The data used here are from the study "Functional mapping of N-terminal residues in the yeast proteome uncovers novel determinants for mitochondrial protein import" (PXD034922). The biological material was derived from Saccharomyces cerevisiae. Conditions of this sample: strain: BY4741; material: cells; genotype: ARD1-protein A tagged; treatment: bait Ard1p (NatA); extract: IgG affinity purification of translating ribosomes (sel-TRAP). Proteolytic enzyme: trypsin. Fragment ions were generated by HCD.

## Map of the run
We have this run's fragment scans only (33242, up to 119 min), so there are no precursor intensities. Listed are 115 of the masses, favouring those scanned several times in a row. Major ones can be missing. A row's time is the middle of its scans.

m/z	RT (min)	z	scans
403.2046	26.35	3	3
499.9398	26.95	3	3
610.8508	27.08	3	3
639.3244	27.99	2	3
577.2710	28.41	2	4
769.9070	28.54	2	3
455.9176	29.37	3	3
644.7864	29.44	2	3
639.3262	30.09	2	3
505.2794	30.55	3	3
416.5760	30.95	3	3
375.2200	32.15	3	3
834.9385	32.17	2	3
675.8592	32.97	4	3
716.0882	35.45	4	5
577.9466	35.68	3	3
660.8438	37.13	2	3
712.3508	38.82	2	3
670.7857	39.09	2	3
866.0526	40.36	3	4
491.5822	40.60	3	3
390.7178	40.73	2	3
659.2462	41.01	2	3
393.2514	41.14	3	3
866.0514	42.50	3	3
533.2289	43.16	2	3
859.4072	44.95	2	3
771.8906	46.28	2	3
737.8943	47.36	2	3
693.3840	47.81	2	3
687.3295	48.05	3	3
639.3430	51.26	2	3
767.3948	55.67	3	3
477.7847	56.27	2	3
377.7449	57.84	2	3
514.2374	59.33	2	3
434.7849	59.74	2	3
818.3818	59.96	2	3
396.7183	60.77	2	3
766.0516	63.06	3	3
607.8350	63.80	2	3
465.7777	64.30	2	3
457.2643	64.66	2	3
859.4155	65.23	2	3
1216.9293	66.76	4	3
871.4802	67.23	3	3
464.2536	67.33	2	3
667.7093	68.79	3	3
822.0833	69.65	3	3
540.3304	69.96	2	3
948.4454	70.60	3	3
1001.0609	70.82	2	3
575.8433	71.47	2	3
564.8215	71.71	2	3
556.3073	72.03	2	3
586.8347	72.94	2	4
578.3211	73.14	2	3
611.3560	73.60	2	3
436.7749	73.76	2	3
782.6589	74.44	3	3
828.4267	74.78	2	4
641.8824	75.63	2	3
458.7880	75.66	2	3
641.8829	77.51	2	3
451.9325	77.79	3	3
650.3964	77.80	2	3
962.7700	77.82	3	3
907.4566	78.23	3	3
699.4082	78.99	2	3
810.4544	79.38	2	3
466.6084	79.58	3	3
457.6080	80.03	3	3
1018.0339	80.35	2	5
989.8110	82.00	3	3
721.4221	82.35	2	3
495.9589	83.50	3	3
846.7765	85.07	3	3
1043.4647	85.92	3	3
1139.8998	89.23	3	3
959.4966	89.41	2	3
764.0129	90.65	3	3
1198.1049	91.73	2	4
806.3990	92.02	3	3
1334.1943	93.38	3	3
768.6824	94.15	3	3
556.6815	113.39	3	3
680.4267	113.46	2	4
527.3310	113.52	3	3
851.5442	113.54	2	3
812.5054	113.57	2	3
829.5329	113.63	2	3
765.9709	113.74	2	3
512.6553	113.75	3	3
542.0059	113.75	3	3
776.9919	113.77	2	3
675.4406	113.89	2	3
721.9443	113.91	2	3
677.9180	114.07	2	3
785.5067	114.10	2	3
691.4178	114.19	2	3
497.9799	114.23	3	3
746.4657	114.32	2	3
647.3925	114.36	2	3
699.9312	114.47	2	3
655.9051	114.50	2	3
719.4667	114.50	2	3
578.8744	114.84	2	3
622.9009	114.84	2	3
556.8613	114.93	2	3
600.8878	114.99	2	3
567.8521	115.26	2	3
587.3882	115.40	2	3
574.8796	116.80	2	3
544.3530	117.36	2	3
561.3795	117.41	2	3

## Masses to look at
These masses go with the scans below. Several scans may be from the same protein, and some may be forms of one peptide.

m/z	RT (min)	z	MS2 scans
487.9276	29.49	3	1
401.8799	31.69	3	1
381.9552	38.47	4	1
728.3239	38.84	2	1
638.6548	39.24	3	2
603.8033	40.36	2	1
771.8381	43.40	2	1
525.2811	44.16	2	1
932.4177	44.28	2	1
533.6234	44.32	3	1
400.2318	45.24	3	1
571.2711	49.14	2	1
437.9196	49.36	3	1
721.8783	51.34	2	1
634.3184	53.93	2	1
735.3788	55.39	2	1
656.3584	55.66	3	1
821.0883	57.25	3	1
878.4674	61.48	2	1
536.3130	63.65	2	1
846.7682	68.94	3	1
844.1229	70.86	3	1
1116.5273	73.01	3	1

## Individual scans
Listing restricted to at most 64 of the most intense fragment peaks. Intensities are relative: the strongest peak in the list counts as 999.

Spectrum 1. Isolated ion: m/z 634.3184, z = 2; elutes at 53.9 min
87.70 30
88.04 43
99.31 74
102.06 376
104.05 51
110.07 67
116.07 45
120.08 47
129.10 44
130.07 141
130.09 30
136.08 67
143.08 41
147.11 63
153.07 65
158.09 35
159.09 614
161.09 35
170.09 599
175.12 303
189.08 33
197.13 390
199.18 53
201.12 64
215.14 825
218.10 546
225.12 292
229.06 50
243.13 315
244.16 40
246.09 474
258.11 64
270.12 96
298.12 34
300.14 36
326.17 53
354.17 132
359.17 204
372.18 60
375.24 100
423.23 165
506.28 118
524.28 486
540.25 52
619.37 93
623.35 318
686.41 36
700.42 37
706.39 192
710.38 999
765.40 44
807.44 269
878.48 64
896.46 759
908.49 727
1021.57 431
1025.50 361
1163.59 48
Shortlist:
1. ELEWSVTTFR (99%)
Protein: Tricalbin-2 (TCB2, P48231)
Interpreted peaks:
  102.06 a1
  120.08 Imm-F
  158.09 y1-NH3
  159.09 Imm-W
  175.12 y1
  201.12 VT internal
  215.14 a2
  225.12 b2-H2O
  243.13 b2
  354.17 b3-H2O
  372.18 b3
  423.23 y3
  506.28 y4-H2O
  524.28 y4
  540.25 b4-H2O
  623.35 y5
  710.38 y6
  896.46 y7
  1025.50 y8

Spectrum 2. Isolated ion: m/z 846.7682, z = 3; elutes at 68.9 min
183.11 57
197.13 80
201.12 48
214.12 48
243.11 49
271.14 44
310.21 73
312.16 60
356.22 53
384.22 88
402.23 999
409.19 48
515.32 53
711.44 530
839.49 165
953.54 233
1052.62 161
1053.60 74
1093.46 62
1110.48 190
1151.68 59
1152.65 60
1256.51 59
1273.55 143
Shortlist:
1. VTEEFNFDQYIVVNGAPVIPSAK picked at isotope +1 (90%)
Protein: Eukaryotic translation initiation factor 3 subunit B (PRT1, P06103)
Interpreted peaks:
  183.11 b2-H2O
  197.13 PV internal
  201.12 b2
  214.12 VN internal
  243.11 NGA internal
  271.14 VNG internal
  310.21 PVI internal
  312.16 b3-H2O
  356.22 y7^2
  384.22 y4-H2O
  402.23 y4
  409.19 FNF internal
  515.32 y5
  711.44 y7
  839.49 y9
  953.54 y10
  1052.62 y11
  1093.46 b9-NH3
  1110.48 b9
  1151.68 y12
  1256.51 b10-NH3
  1273.55 b10

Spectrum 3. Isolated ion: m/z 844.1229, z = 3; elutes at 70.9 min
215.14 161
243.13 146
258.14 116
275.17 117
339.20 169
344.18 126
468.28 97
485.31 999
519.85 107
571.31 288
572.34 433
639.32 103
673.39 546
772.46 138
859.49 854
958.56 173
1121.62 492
Shortlist:
1. IETLNPIWNQSIYVSVTSPLQK (99%)
Protein: Tricalbin-2 (TCB2, P48231)
Interpreted peaks:
  215.14 a2
  243.13 b2
  258.14 y2-NH3
  275.17 y2
  339.20 PLQ internal
  344.18 b3
  468.28 y4-NH3
  485.31 y4
  571.31 b5
  572.34 y5
  639.32 PIWNQ internal
  673.39 y6
  772.46 y7
  859.49 y8
  958.56 y9
  1121.62 y10

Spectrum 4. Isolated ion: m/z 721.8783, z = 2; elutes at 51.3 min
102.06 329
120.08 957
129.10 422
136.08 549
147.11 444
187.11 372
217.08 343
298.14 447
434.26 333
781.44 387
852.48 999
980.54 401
Shortlist:
1. VSEFQASLFSTVK (99%)
Protein: Lethal(2) giant larvae protein homolog SRO7 (SRO7, Q12038)
Interpreted peaks:
  102.06 Imm-E
  120.08 Imm-F
  129.10 y1-H2O
  147.11 y1
  187.11 b2
  217.08 SE internal
  298.14 b3-H2O
  434.26 y4
  781.44 y7
  852.48 y8
  980.54 y9

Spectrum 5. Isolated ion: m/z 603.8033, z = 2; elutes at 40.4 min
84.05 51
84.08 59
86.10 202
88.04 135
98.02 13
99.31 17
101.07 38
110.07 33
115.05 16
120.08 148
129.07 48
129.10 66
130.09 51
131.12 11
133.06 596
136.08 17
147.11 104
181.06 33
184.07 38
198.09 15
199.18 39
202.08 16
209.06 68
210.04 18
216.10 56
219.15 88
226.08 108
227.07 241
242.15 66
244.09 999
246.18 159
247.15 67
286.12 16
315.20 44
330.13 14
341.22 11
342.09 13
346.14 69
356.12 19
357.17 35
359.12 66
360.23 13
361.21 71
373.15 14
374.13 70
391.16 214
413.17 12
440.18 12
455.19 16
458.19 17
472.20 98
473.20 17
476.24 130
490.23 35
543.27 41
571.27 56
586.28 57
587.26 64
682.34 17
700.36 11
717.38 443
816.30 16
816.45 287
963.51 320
Shortlist:
1. DQFVLQDDVK (99%)
Protein: Eukaryotic translation initiation factor 3 subunit B (PRT1, P06103)
Interpreted peaks:
  84.05 Imm-Q-NH3
  84.08 Imm-K-NH3
  86.10 Imm-L/I
  88.04 a1
  101.07 Imm-Q
  120.08 Imm-F
  129.10 y1-H2O
  130.09 y1-NH3
  147.11 y1
  216.10 a2
  219.15 FV-CO internal
  226.08 b2-H2O
  227.07 b2-NH3
  242.15 LQ internal
  244.09 b2
  246.18 y2
  247.15 FV internal
  330.13 DDV internal
  341.22 VLQ internal
  357.17 LQD internal
  359.12 QDD internal
  360.23 FVL internal
  361.21 y3
  373.15 b3-H2O
  374.13 b3-NH3
  391.16 b3
  458.19 QDDV internal
  472.20 LQDD internal
  473.20 b4-NH3
  476.24 y4
  490.23 b4
  586.28 b5-NH3
  587.26 y5-NH3
  717.38 y6
  816.45 y7
  963.51 y8

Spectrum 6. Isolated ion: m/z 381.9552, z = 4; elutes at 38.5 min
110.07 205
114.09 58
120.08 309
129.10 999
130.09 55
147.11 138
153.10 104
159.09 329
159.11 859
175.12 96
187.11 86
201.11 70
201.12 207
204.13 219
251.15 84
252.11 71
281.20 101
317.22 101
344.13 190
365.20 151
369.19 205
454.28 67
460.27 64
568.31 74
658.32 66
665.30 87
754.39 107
Shortlist:
1. SVKPMDIWNHIGK (99%)
Protein: Protein TMA108 (TMA108, P40462)
Interpreted peaks:
  110.07 Imm-H
  129.10 y1-H2O
  130.09 y1-NH3
  147.11 y1
  159.09 Imm-W
  159.11 y3^2
  187.11 b2
  204.13 y2
  251.15 HI internal
  252.11 NH internal
  317.22 y3
  344.13 PMD internal
  369.19 y6-NH3^2
  454.28 y4
  568.31 y5
  658.32 b6
  754.39 y6

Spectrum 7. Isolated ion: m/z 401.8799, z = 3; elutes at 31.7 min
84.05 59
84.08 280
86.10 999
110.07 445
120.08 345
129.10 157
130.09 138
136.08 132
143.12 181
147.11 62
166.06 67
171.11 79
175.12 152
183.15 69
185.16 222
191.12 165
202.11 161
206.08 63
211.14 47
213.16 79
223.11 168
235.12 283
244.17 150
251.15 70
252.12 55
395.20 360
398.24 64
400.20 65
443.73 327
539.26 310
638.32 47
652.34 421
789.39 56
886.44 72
Shortlist:
1. VAFPHLYNSR (99%)
Protein: Pre-mRNA-splicing factor 8 (PRP8, P33334)
Interpreted peaks:
  86.10 Imm-L/I
  110.07 Imm-H
  120.08 Imm-F
  136.08 Imm-Y
  143.12 a2
  171.11 b2
  175.12 y1
  235.12 PH internal
  251.15 HL internal
  395.20 y6^2
  443.73 y7^2
  539.26 y4
  652.34 y5
  789.39 y6
  886.44 y7

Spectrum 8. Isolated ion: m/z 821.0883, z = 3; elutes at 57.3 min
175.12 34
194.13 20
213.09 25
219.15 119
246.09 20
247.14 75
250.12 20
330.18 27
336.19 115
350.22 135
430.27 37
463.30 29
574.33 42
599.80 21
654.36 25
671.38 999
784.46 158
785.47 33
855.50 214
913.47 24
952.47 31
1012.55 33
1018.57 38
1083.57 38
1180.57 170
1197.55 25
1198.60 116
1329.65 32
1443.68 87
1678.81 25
Shortlist:
1. FVTISVHEVADMNYAIPANTIR (99%)
Protein: Eukaryotic translation initiation factor 3 subunit B (PRT1, P06103)
Interpreted peaks:
  175.12 y1
  219.15 a2
  246.09 MN internal
  247.14 b2
  330.18 b3-H2O
  336.19 y6^2
  574.33 y5
  599.80 b11^2
  654.36 y6-NH3
  671.38 y6
  784.46 y7
  855.50 y8
  913.47 b8
  1012.55 b9
  1018.57 y9
  1083.57 b10
  1198.60 b11
  1329.65 b12
  1443.68 b13

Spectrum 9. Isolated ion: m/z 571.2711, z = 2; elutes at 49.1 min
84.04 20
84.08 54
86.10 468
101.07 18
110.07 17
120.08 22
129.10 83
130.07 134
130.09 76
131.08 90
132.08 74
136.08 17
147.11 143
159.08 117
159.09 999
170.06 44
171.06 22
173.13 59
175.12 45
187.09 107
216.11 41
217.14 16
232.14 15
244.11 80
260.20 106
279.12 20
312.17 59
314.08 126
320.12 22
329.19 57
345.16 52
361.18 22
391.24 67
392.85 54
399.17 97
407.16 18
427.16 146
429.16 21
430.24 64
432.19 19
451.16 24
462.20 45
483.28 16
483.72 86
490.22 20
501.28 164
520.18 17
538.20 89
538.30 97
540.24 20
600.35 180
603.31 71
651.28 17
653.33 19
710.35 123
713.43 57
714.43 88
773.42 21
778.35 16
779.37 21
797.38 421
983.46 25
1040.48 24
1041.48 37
Shortlist:
1. TGWSGDFMIK (99%)
Protein: Tricalbin-2 (TCB2, P48231)
Interpreted peaks:
  84.08 Imm-K-NH3
  86.10 Imm-L/I
  120.08 Imm-F
  129.10 y1-H2O
  130.09 y1-NH3
  131.08 a2
  147.11 y1
  159.08 b2
  159.09 Imm-W
  216.11 GW-CO internal
  244.11 GW internal
  260.20 y2
  279.12 FM internal
  320.12 GDF internal
  345.16 b3
  391.24 y3
  407.16 SGDF internal
  432.19 b4
  451.16 GDFM internal
  483.72 y8-NH3^2
  538.30 y4
  653.33 y5
  710.35 y6
  779.37 y7-H2O
  797.38 y7
  983.46 y8
  1040.48 y9

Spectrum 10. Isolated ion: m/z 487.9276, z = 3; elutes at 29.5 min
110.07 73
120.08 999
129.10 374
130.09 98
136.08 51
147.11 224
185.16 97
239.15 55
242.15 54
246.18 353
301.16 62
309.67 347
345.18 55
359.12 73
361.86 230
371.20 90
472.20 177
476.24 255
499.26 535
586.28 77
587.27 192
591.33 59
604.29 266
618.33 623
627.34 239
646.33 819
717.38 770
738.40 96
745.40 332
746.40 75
Relative to scan 5, this peptide measures about 255.17 Da heavier. Shared peaks include scan 5's y1, y2, y4 and y6. Shifted by that mass: that scan's b2 to 499.26 (b4 here), b3 to 646.33 (b5 here), b4 to 745.40 (b6 here).
Shortlist:
1. VRDQFVLQDDVK (99%)
Protein: Eukaryotic translation initiation factor 3 subunit B (PRT1, P06103)
Interpreted peaks:
  120.08 b2-NH3^2
  129.10 y1-H2O
  130.09 y1-NH3
  147.11 y1
  239.15 b2-NH3
  242.15 LQ internal
  246.18 y2
  359.12 QDD internal
  371.20 b3
  472.20 LQDD internal
  476.24 y4
  499.26 b4
  586.28 y5-H2O
  587.27 y5-NH3
  604.29 y5
  618.33 a5
  646.33 b5
  717.38 y6
  745.40 b6

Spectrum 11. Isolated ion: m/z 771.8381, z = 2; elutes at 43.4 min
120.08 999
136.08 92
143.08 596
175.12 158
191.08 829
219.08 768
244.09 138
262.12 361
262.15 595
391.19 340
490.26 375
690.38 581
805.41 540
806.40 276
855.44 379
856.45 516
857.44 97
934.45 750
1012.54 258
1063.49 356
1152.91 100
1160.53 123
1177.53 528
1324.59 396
Shortlist:
1. SMFNEEDSLVESR (99%)
Protein: Eukaryotic translation initiation factor 3 subunit B (PRT1, P06103)
Interpreted peaks:
  120.08 Imm-F
  175.12 y1
  191.08 a2
  219.08 b2
  244.09 NE internal
  262.12 FN internal
  262.15 y2
  391.19 y3
  490.26 y4
  690.38 y6
  805.41 y7
  934.45 y8
  1063.49 y9
  1177.53 y10
  1324.59 y11

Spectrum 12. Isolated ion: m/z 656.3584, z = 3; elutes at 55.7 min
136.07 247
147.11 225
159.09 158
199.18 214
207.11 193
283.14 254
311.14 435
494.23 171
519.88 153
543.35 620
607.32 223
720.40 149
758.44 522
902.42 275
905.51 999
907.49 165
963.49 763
Shortlist:
1. ENLHILNEVFTNPSIVK (99%)
Protein: Exosome complex exonuclease RRP6 (RRP6, Q12149)
Interpreted peaks:
  147.11 y1
  494.23 b4
  543.35 y5
  607.32 b5
  720.40 b6
  758.44 y7
  905.51 y8
  963.49 b8

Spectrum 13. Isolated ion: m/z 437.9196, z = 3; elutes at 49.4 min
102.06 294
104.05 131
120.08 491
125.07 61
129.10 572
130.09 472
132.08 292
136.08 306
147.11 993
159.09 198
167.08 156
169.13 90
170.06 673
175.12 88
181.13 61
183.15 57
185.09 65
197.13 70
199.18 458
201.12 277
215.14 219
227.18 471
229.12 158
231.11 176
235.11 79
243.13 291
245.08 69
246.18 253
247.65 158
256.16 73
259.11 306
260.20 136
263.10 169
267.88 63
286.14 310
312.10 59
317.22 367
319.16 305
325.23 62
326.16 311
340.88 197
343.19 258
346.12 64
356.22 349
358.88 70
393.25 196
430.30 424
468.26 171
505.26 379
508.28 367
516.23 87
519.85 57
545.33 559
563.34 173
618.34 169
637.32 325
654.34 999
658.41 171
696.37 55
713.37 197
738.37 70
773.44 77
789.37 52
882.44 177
Shortlist:
1. WRPVDIDLGLK (99%)
Protein: Tricalbin-2 (TCB2, P48231)
Interpreted peaks:
  129.10 y1-H2O
  130.09 y1-NH3
  147.11 y1
  159.09 Imm-W
  260.20 y2
  286.14 DLG internal
  317.22 y3
  319.16 b5-NH3^2
  326.16 b2-NH3
  343.19 b2
  430.30 y4
  468.26 RPVD internal
  545.33 y5
  563.34 y10^2
  637.32 b5-NH3
  654.34 b5
  658.41 y6
  773.44 y7
  882.44 b7

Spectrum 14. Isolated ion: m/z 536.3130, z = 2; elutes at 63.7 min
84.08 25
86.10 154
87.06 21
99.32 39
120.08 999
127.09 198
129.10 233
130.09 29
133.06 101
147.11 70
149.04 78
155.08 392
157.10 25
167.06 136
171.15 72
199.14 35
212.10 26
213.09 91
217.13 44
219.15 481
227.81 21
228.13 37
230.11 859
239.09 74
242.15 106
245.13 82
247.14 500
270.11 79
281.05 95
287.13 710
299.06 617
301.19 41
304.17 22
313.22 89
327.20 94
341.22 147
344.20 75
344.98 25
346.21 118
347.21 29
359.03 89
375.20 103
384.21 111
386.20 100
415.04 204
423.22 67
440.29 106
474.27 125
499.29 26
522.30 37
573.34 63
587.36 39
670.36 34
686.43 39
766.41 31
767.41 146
Shortlist:
1. FVVVGALVGPN (99%)
Protein: Eukaryotic translation initiation factor 3 subunit B (PRT1, P06103)
Interpreted peaks:
  86.10 Imm-L/I
  87.06 Imm-N
  120.08 Imm-F
  127.09 GP-CO internal
  129.10 VG-CO internal
  133.06 y1
  155.08 GP internal
  157.10 VG internal
  171.15 VV-CO internal
  199.14 VV internal
  212.10 y2-H2O
  213.09 y2-NH3
  219.15 a2
  228.13 VGA internal
  230.11 y2
  242.15 GAL internal
  247.14 b2
  270.11 y3-NH3
  287.13 y3
  327.20 VVGA internal
  341.22 VGAL internal
  346.21 b3
  386.20 y4
  499.29 y5
  573.34 b6
  686.43 b7

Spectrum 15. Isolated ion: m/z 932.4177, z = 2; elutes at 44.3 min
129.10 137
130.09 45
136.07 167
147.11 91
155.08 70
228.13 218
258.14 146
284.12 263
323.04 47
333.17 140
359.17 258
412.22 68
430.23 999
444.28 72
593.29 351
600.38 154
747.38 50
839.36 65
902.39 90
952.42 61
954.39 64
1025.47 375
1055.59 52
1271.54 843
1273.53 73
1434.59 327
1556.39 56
Shortlist:
1. RSDLQFYDMDYPGEK (99%)
Protein: Eukaryotic translation initiation factor 3 subunit B (PRT1, P06103)
Interpreted peaks:
  129.10 y1-H2O
  130.09 y1-NH3
  136.07 Imm-Y
  147.11 y1
  155.08 PG internal
  258.14 y2-H2O
  284.12 PGE internal
  333.17 y3
  359.17 b3
  412.22 y4-H2O
  430.23 y4
  593.29 y5
  747.38 b6
  839.36 y7
  954.39 y8
  1025.47 b8
  1271.54 b10
  1434.59 b11

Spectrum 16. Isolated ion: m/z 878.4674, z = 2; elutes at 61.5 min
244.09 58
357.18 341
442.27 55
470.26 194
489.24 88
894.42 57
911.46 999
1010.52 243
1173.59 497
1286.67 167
Shortlist:
1. LDQLIYVPLPDENAR (90%)
Protein: Cell division control protein 48 (CDC48, P25694)
Interpreted peaks:
  244.09 DQ internal
  357.18 b3
  442.27 a4
  470.26 b4
  489.24 y4
  911.46 y8
  1010.52 y9
  1173.59 y10
  1286.67 y11

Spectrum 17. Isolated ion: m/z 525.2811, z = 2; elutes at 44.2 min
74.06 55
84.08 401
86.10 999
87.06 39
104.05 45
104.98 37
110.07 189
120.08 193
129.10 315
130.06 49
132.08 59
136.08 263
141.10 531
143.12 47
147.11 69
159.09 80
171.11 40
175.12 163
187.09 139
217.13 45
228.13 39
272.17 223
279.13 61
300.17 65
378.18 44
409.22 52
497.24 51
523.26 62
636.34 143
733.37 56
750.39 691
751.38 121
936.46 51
Shortlist:
1. LWNLNAYR (99%)
Protein: Pre-mRNA-splicing factor 8 (PRP8, P33334)
Interpreted peaks:
  86.10 Imm-L/I
  87.06 Imm-N
  136.08 Imm-Y
  159.09 Imm-W
  175.12 y1
  228.13 NL internal
  272.17 a2
  300.17 b2
  409.22 y3
  523.26 y4
  636.34 y5
  733.37 y6-NH3
  750.39 y6
  936.46 y7

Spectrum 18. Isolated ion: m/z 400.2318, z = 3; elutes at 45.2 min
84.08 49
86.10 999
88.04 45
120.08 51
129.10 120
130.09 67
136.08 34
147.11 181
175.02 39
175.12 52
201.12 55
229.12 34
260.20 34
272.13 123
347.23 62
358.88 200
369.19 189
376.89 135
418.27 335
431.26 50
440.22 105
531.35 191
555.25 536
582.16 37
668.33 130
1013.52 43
Shortlist:
1. RDPADLLASLK (99%)
Protein: ATP-dependent RNA helicase DBP5 (DBP5, P20449)
Interpreted peaks:
  84.08 Imm-K-NH3
  86.10 Imm-L/I
  88.04 Imm-D
  129.10 y1-H2O
  130.09 y1-NH3
  147.11 y1
  201.12 y4-NH3^2
  229.12 DL internal
  260.20 y2
  272.13 b2
  347.23 y3
  369.19 b3
  418.27 y4
  440.22 b4
  531.35 y5
  555.25 b5
  668.33 b6

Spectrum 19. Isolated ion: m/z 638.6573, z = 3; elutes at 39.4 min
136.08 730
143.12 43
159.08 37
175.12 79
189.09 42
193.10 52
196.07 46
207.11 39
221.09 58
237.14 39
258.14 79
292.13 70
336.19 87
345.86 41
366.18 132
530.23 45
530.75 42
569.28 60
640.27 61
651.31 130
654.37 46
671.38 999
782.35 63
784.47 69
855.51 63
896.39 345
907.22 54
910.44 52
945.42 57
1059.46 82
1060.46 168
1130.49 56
Against scan 8, the neutral mass is about 547.29 Da lighter. Shared peaks include scan 8's y1, y6, y6^2, y7 and y8. Moved by the same mass: that scan's b8 to 366.18 (b3 here), b11 to 651.31 (b6 here), b12 to 782.35 (b7 here), b13 to 896.39 (b8 here).
Shortlist:
1. VHEVADMNYAIPANTIR (99%)
Protein: Eukaryotic translation initiation factor 3 subunit B (PRT1, P06103)
Interpreted peaks:
  136.08 Imm-Y
  175.12 y1
  237.14 b2
  336.19 y6^2
  366.18 b3
  530.23 b9^2
  651.31 b6
  654.37 y6-NH3
  671.38 y6
  782.35 b7
  784.47 y7
  855.51 y8
  896.39 b8
  1059.46 b9
  1130.49 b10

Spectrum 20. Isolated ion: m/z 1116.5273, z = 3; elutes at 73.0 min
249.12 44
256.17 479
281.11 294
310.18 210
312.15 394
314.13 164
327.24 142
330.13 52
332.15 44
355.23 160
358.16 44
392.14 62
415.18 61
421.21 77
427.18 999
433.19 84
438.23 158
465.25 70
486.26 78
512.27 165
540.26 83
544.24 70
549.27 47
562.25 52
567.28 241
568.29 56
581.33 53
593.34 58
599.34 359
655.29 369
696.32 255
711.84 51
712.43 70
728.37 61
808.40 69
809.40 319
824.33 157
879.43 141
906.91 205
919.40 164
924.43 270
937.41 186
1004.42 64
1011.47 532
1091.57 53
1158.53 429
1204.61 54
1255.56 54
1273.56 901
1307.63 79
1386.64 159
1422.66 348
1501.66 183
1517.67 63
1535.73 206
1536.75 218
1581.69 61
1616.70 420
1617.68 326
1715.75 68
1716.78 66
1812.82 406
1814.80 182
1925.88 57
Shortlist:
1. TTETFEDIKLEDIPVDDIDFSDLEEQYK (99%)
Protein: Eukaryotic translation initiation factor 3 subunit B (PRT1, P06103)
Interpreted peaks:
  249.12 TF internal
  310.18 y2
  312.15 PVD internal
  314.13 b3-H2O
  330.13 VDD internal
  332.15 b3
  358.16 EDI internal
  392.14 FED internal
  415.18 b4-H2O
  421.21 y3-NH3
  427.18 PVDD internal
  433.19 b4
  438.23 y3
  486.26 EDIK internal
  540.26 PVDDI internal
  549.27 y4-H2O
  562.25 b5-H2O
  567.28 y4
  655.29 PVDDID internal
  696.32 y5
  711.84 b12^2
  808.40 b14-NH3^2
  809.40 y6
  824.33 b7
  906.91 y15^2
  919.40 b8-H2O
  924.43 y7
  937.41 b8
  1011.47 y8
  1158.53 y9
  1255.56 y10-H2O
  1273.56 y10
  1307.63 b11
  1386.64 y11
  1422.66 b12
  1501.66 y12
  1535.73 b13
  1616.70 y13
  1715.75 y14
  1812.82 y15
  1925.88 y16

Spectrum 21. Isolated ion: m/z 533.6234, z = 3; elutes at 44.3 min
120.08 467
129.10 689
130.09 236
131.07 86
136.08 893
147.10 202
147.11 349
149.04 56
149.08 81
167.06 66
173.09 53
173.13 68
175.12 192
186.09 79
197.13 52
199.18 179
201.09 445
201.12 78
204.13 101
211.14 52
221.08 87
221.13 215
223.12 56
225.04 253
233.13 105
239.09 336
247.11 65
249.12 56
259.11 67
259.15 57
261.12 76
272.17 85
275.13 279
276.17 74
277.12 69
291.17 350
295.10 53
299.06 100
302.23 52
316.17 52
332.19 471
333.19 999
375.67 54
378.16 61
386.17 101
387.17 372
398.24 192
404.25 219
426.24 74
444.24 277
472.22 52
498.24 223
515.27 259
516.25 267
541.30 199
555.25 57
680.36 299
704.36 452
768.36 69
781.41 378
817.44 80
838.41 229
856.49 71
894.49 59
Shortlist:
1. KTVDPYLTFELSGK picked at isotope +1 (99%)
Protein: Tricalbin-2 (TCB2, P48231)
Interpreted peaks:
  120.08 Imm-F
  129.10 y1-H2O
  130.09 y1-NH3
  136.08 Imm-Y
  147.11 y1
  204.13 y2
  291.17 y3
  378.16 TFE internal
  404.25 y4
  426.24 b4-H2O
  444.24 b4
  541.30 b5
  680.36 y6
  704.36 b6
  781.41 y7
  817.44 b7
  894.49 y8

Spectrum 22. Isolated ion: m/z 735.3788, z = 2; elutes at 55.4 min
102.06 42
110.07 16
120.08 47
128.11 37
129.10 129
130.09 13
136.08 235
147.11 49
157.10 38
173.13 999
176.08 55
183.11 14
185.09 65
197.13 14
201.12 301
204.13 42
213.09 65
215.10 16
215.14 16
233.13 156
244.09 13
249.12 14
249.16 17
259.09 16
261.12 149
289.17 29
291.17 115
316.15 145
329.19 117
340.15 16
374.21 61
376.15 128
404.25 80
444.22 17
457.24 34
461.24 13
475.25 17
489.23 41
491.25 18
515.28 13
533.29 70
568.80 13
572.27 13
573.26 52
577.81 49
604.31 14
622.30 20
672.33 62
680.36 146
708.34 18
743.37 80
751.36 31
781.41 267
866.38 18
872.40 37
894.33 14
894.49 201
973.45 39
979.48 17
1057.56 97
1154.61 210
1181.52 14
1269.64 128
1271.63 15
Shortlist:
1. TVDPYLTFELSGK (99%)
Protein: Tricalbin-2 (TCB2, P48231)
Interpreted peaks:
  102.06 Imm-E
  120.08 Imm-F
  129.10 y1-H2O
  130.09 y1-NH3
  136.08 Imm-Y
  147.11 y1
  173.13 a2
  183.11 b2-H2O
  185.09 DP-CO internal
  197.13 LT-H2O internal
  201.12 b2
  204.13 y2
  213.09 DP internal
  215.10 VD internal
  215.14 LT internal
  233.13 PY-CO internal
  249.12 TF internal
  261.12 PY internal
  291.17 y3
  316.15 b3
  374.21 PYL internal
  376.15 DPY internal
  404.25 y4
  475.25 PYLT internal
  489.23 DPYL internal
  491.25 LTFE internal
  515.28 y5-H2O
  533.29 y5
  568.80 y10-H2O^2
  577.81 y10^2
  680.36 y6
  751.36 PYLTFE internal
  781.41 y7
  894.49 y8
  1057.56 y9
  1154.61 y10
  1269.64 y11

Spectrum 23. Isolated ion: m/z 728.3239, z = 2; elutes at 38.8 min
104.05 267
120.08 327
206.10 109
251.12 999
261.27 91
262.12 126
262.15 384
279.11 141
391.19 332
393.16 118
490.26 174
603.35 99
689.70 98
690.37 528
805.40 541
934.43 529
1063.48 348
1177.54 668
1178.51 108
Against scan 11, this peptide measures about 87.03 Da lighter. Shared peaks include scan 11's y2, y3, y4, y6, y7, y8, y9 and y10.
Shortlist:
1. MFNEEDSLVESR (99%)
Protein: Eukaryotic translation initiation factor 3 subunit B (PRT1, P06103)
Interpreted peaks:
  104.05 Imm-M
  120.08 Imm-F
  251.12 a2
  262.12 FN internal
  262.15 y2
  279.11 b2
  391.19 y3
  393.16 b3
  490.26 y4
  603.35 y5
  690.37 y6
  805.40 y7
  934.43 y8
  1063.48 y9
  1177.54 y10

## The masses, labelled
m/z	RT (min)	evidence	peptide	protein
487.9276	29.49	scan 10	VRDQFVLQDDVK	PRT1
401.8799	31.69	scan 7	VAFPHLYNSR	PRP8
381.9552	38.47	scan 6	SVKPMDIWNHIGK	TMA108
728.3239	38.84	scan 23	MFNEEDSLVESR	PRT1
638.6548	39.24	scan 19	VHEVADMNYAIPANTIR	PRT1
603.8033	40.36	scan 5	DQFVLQDDVK	PRT1
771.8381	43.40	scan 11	SMFNEEDSLVESR	PRT1
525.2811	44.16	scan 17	LWNLNAYR	PRP8
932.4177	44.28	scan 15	RSDLQFYDMDYPGEK	PRT1
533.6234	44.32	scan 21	KTVDPYLTFELSGK picked at isotope +1	TCB2
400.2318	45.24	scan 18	RDPADLLASLK	DBP5
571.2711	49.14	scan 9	TGWSGDFMIK	TCB2
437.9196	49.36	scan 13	WRPVDIDLGLK	TCB2
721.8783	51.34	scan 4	VSEFQASLFSTVK	SRO7
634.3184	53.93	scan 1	ELEWSVTTFR	TCB2
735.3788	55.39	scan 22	TVDPYLTFELSGK	TCB2
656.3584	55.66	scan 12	ENLHILNEVFTNPSIVK	RRP6
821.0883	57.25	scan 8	FVTISVHEVADMNYAIPANTIR	PRT1
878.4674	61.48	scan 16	LDQLIYVPLPDENAR	CDC48
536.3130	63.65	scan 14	FVVVGALVGPN	PRT1
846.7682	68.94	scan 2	VTEEFNFDQYIVVNGAPVIPSAK picked at isotope +1	PRT1
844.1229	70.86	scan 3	IETLNPIWNQSIYVSVTSPLQK	TCB2
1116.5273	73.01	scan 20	TTETFEDIKLEDIPVDDIDFSDLEEQYK	PRT1

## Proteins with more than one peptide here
- Scans 1, 3, 9, 13, 21 and 22: 6 peptides of Tricalbin-2 (TCB2, P48231). These scans cover residues 399-412, 631-641, 691-712 and 895-914 of its 1178 residues.
- Scans 2, 5, 8, 10, 11, 14, 15, 19, 20 and 23: 10 peptides of Eukaryotic translation initiation factor 3 subunit B (PRT1, P06103). These scans cover residues 41-91, 198-209, 216-228, 501-522, 560-570 and 573-587 of its 763 residues.
- Scans 7 and 17: 2 peptides of Pre-mRNA-splicing factor 8 (PRP8, P33334). These scans cover residues 385-394 and 1536-1543 of its 2413 residues.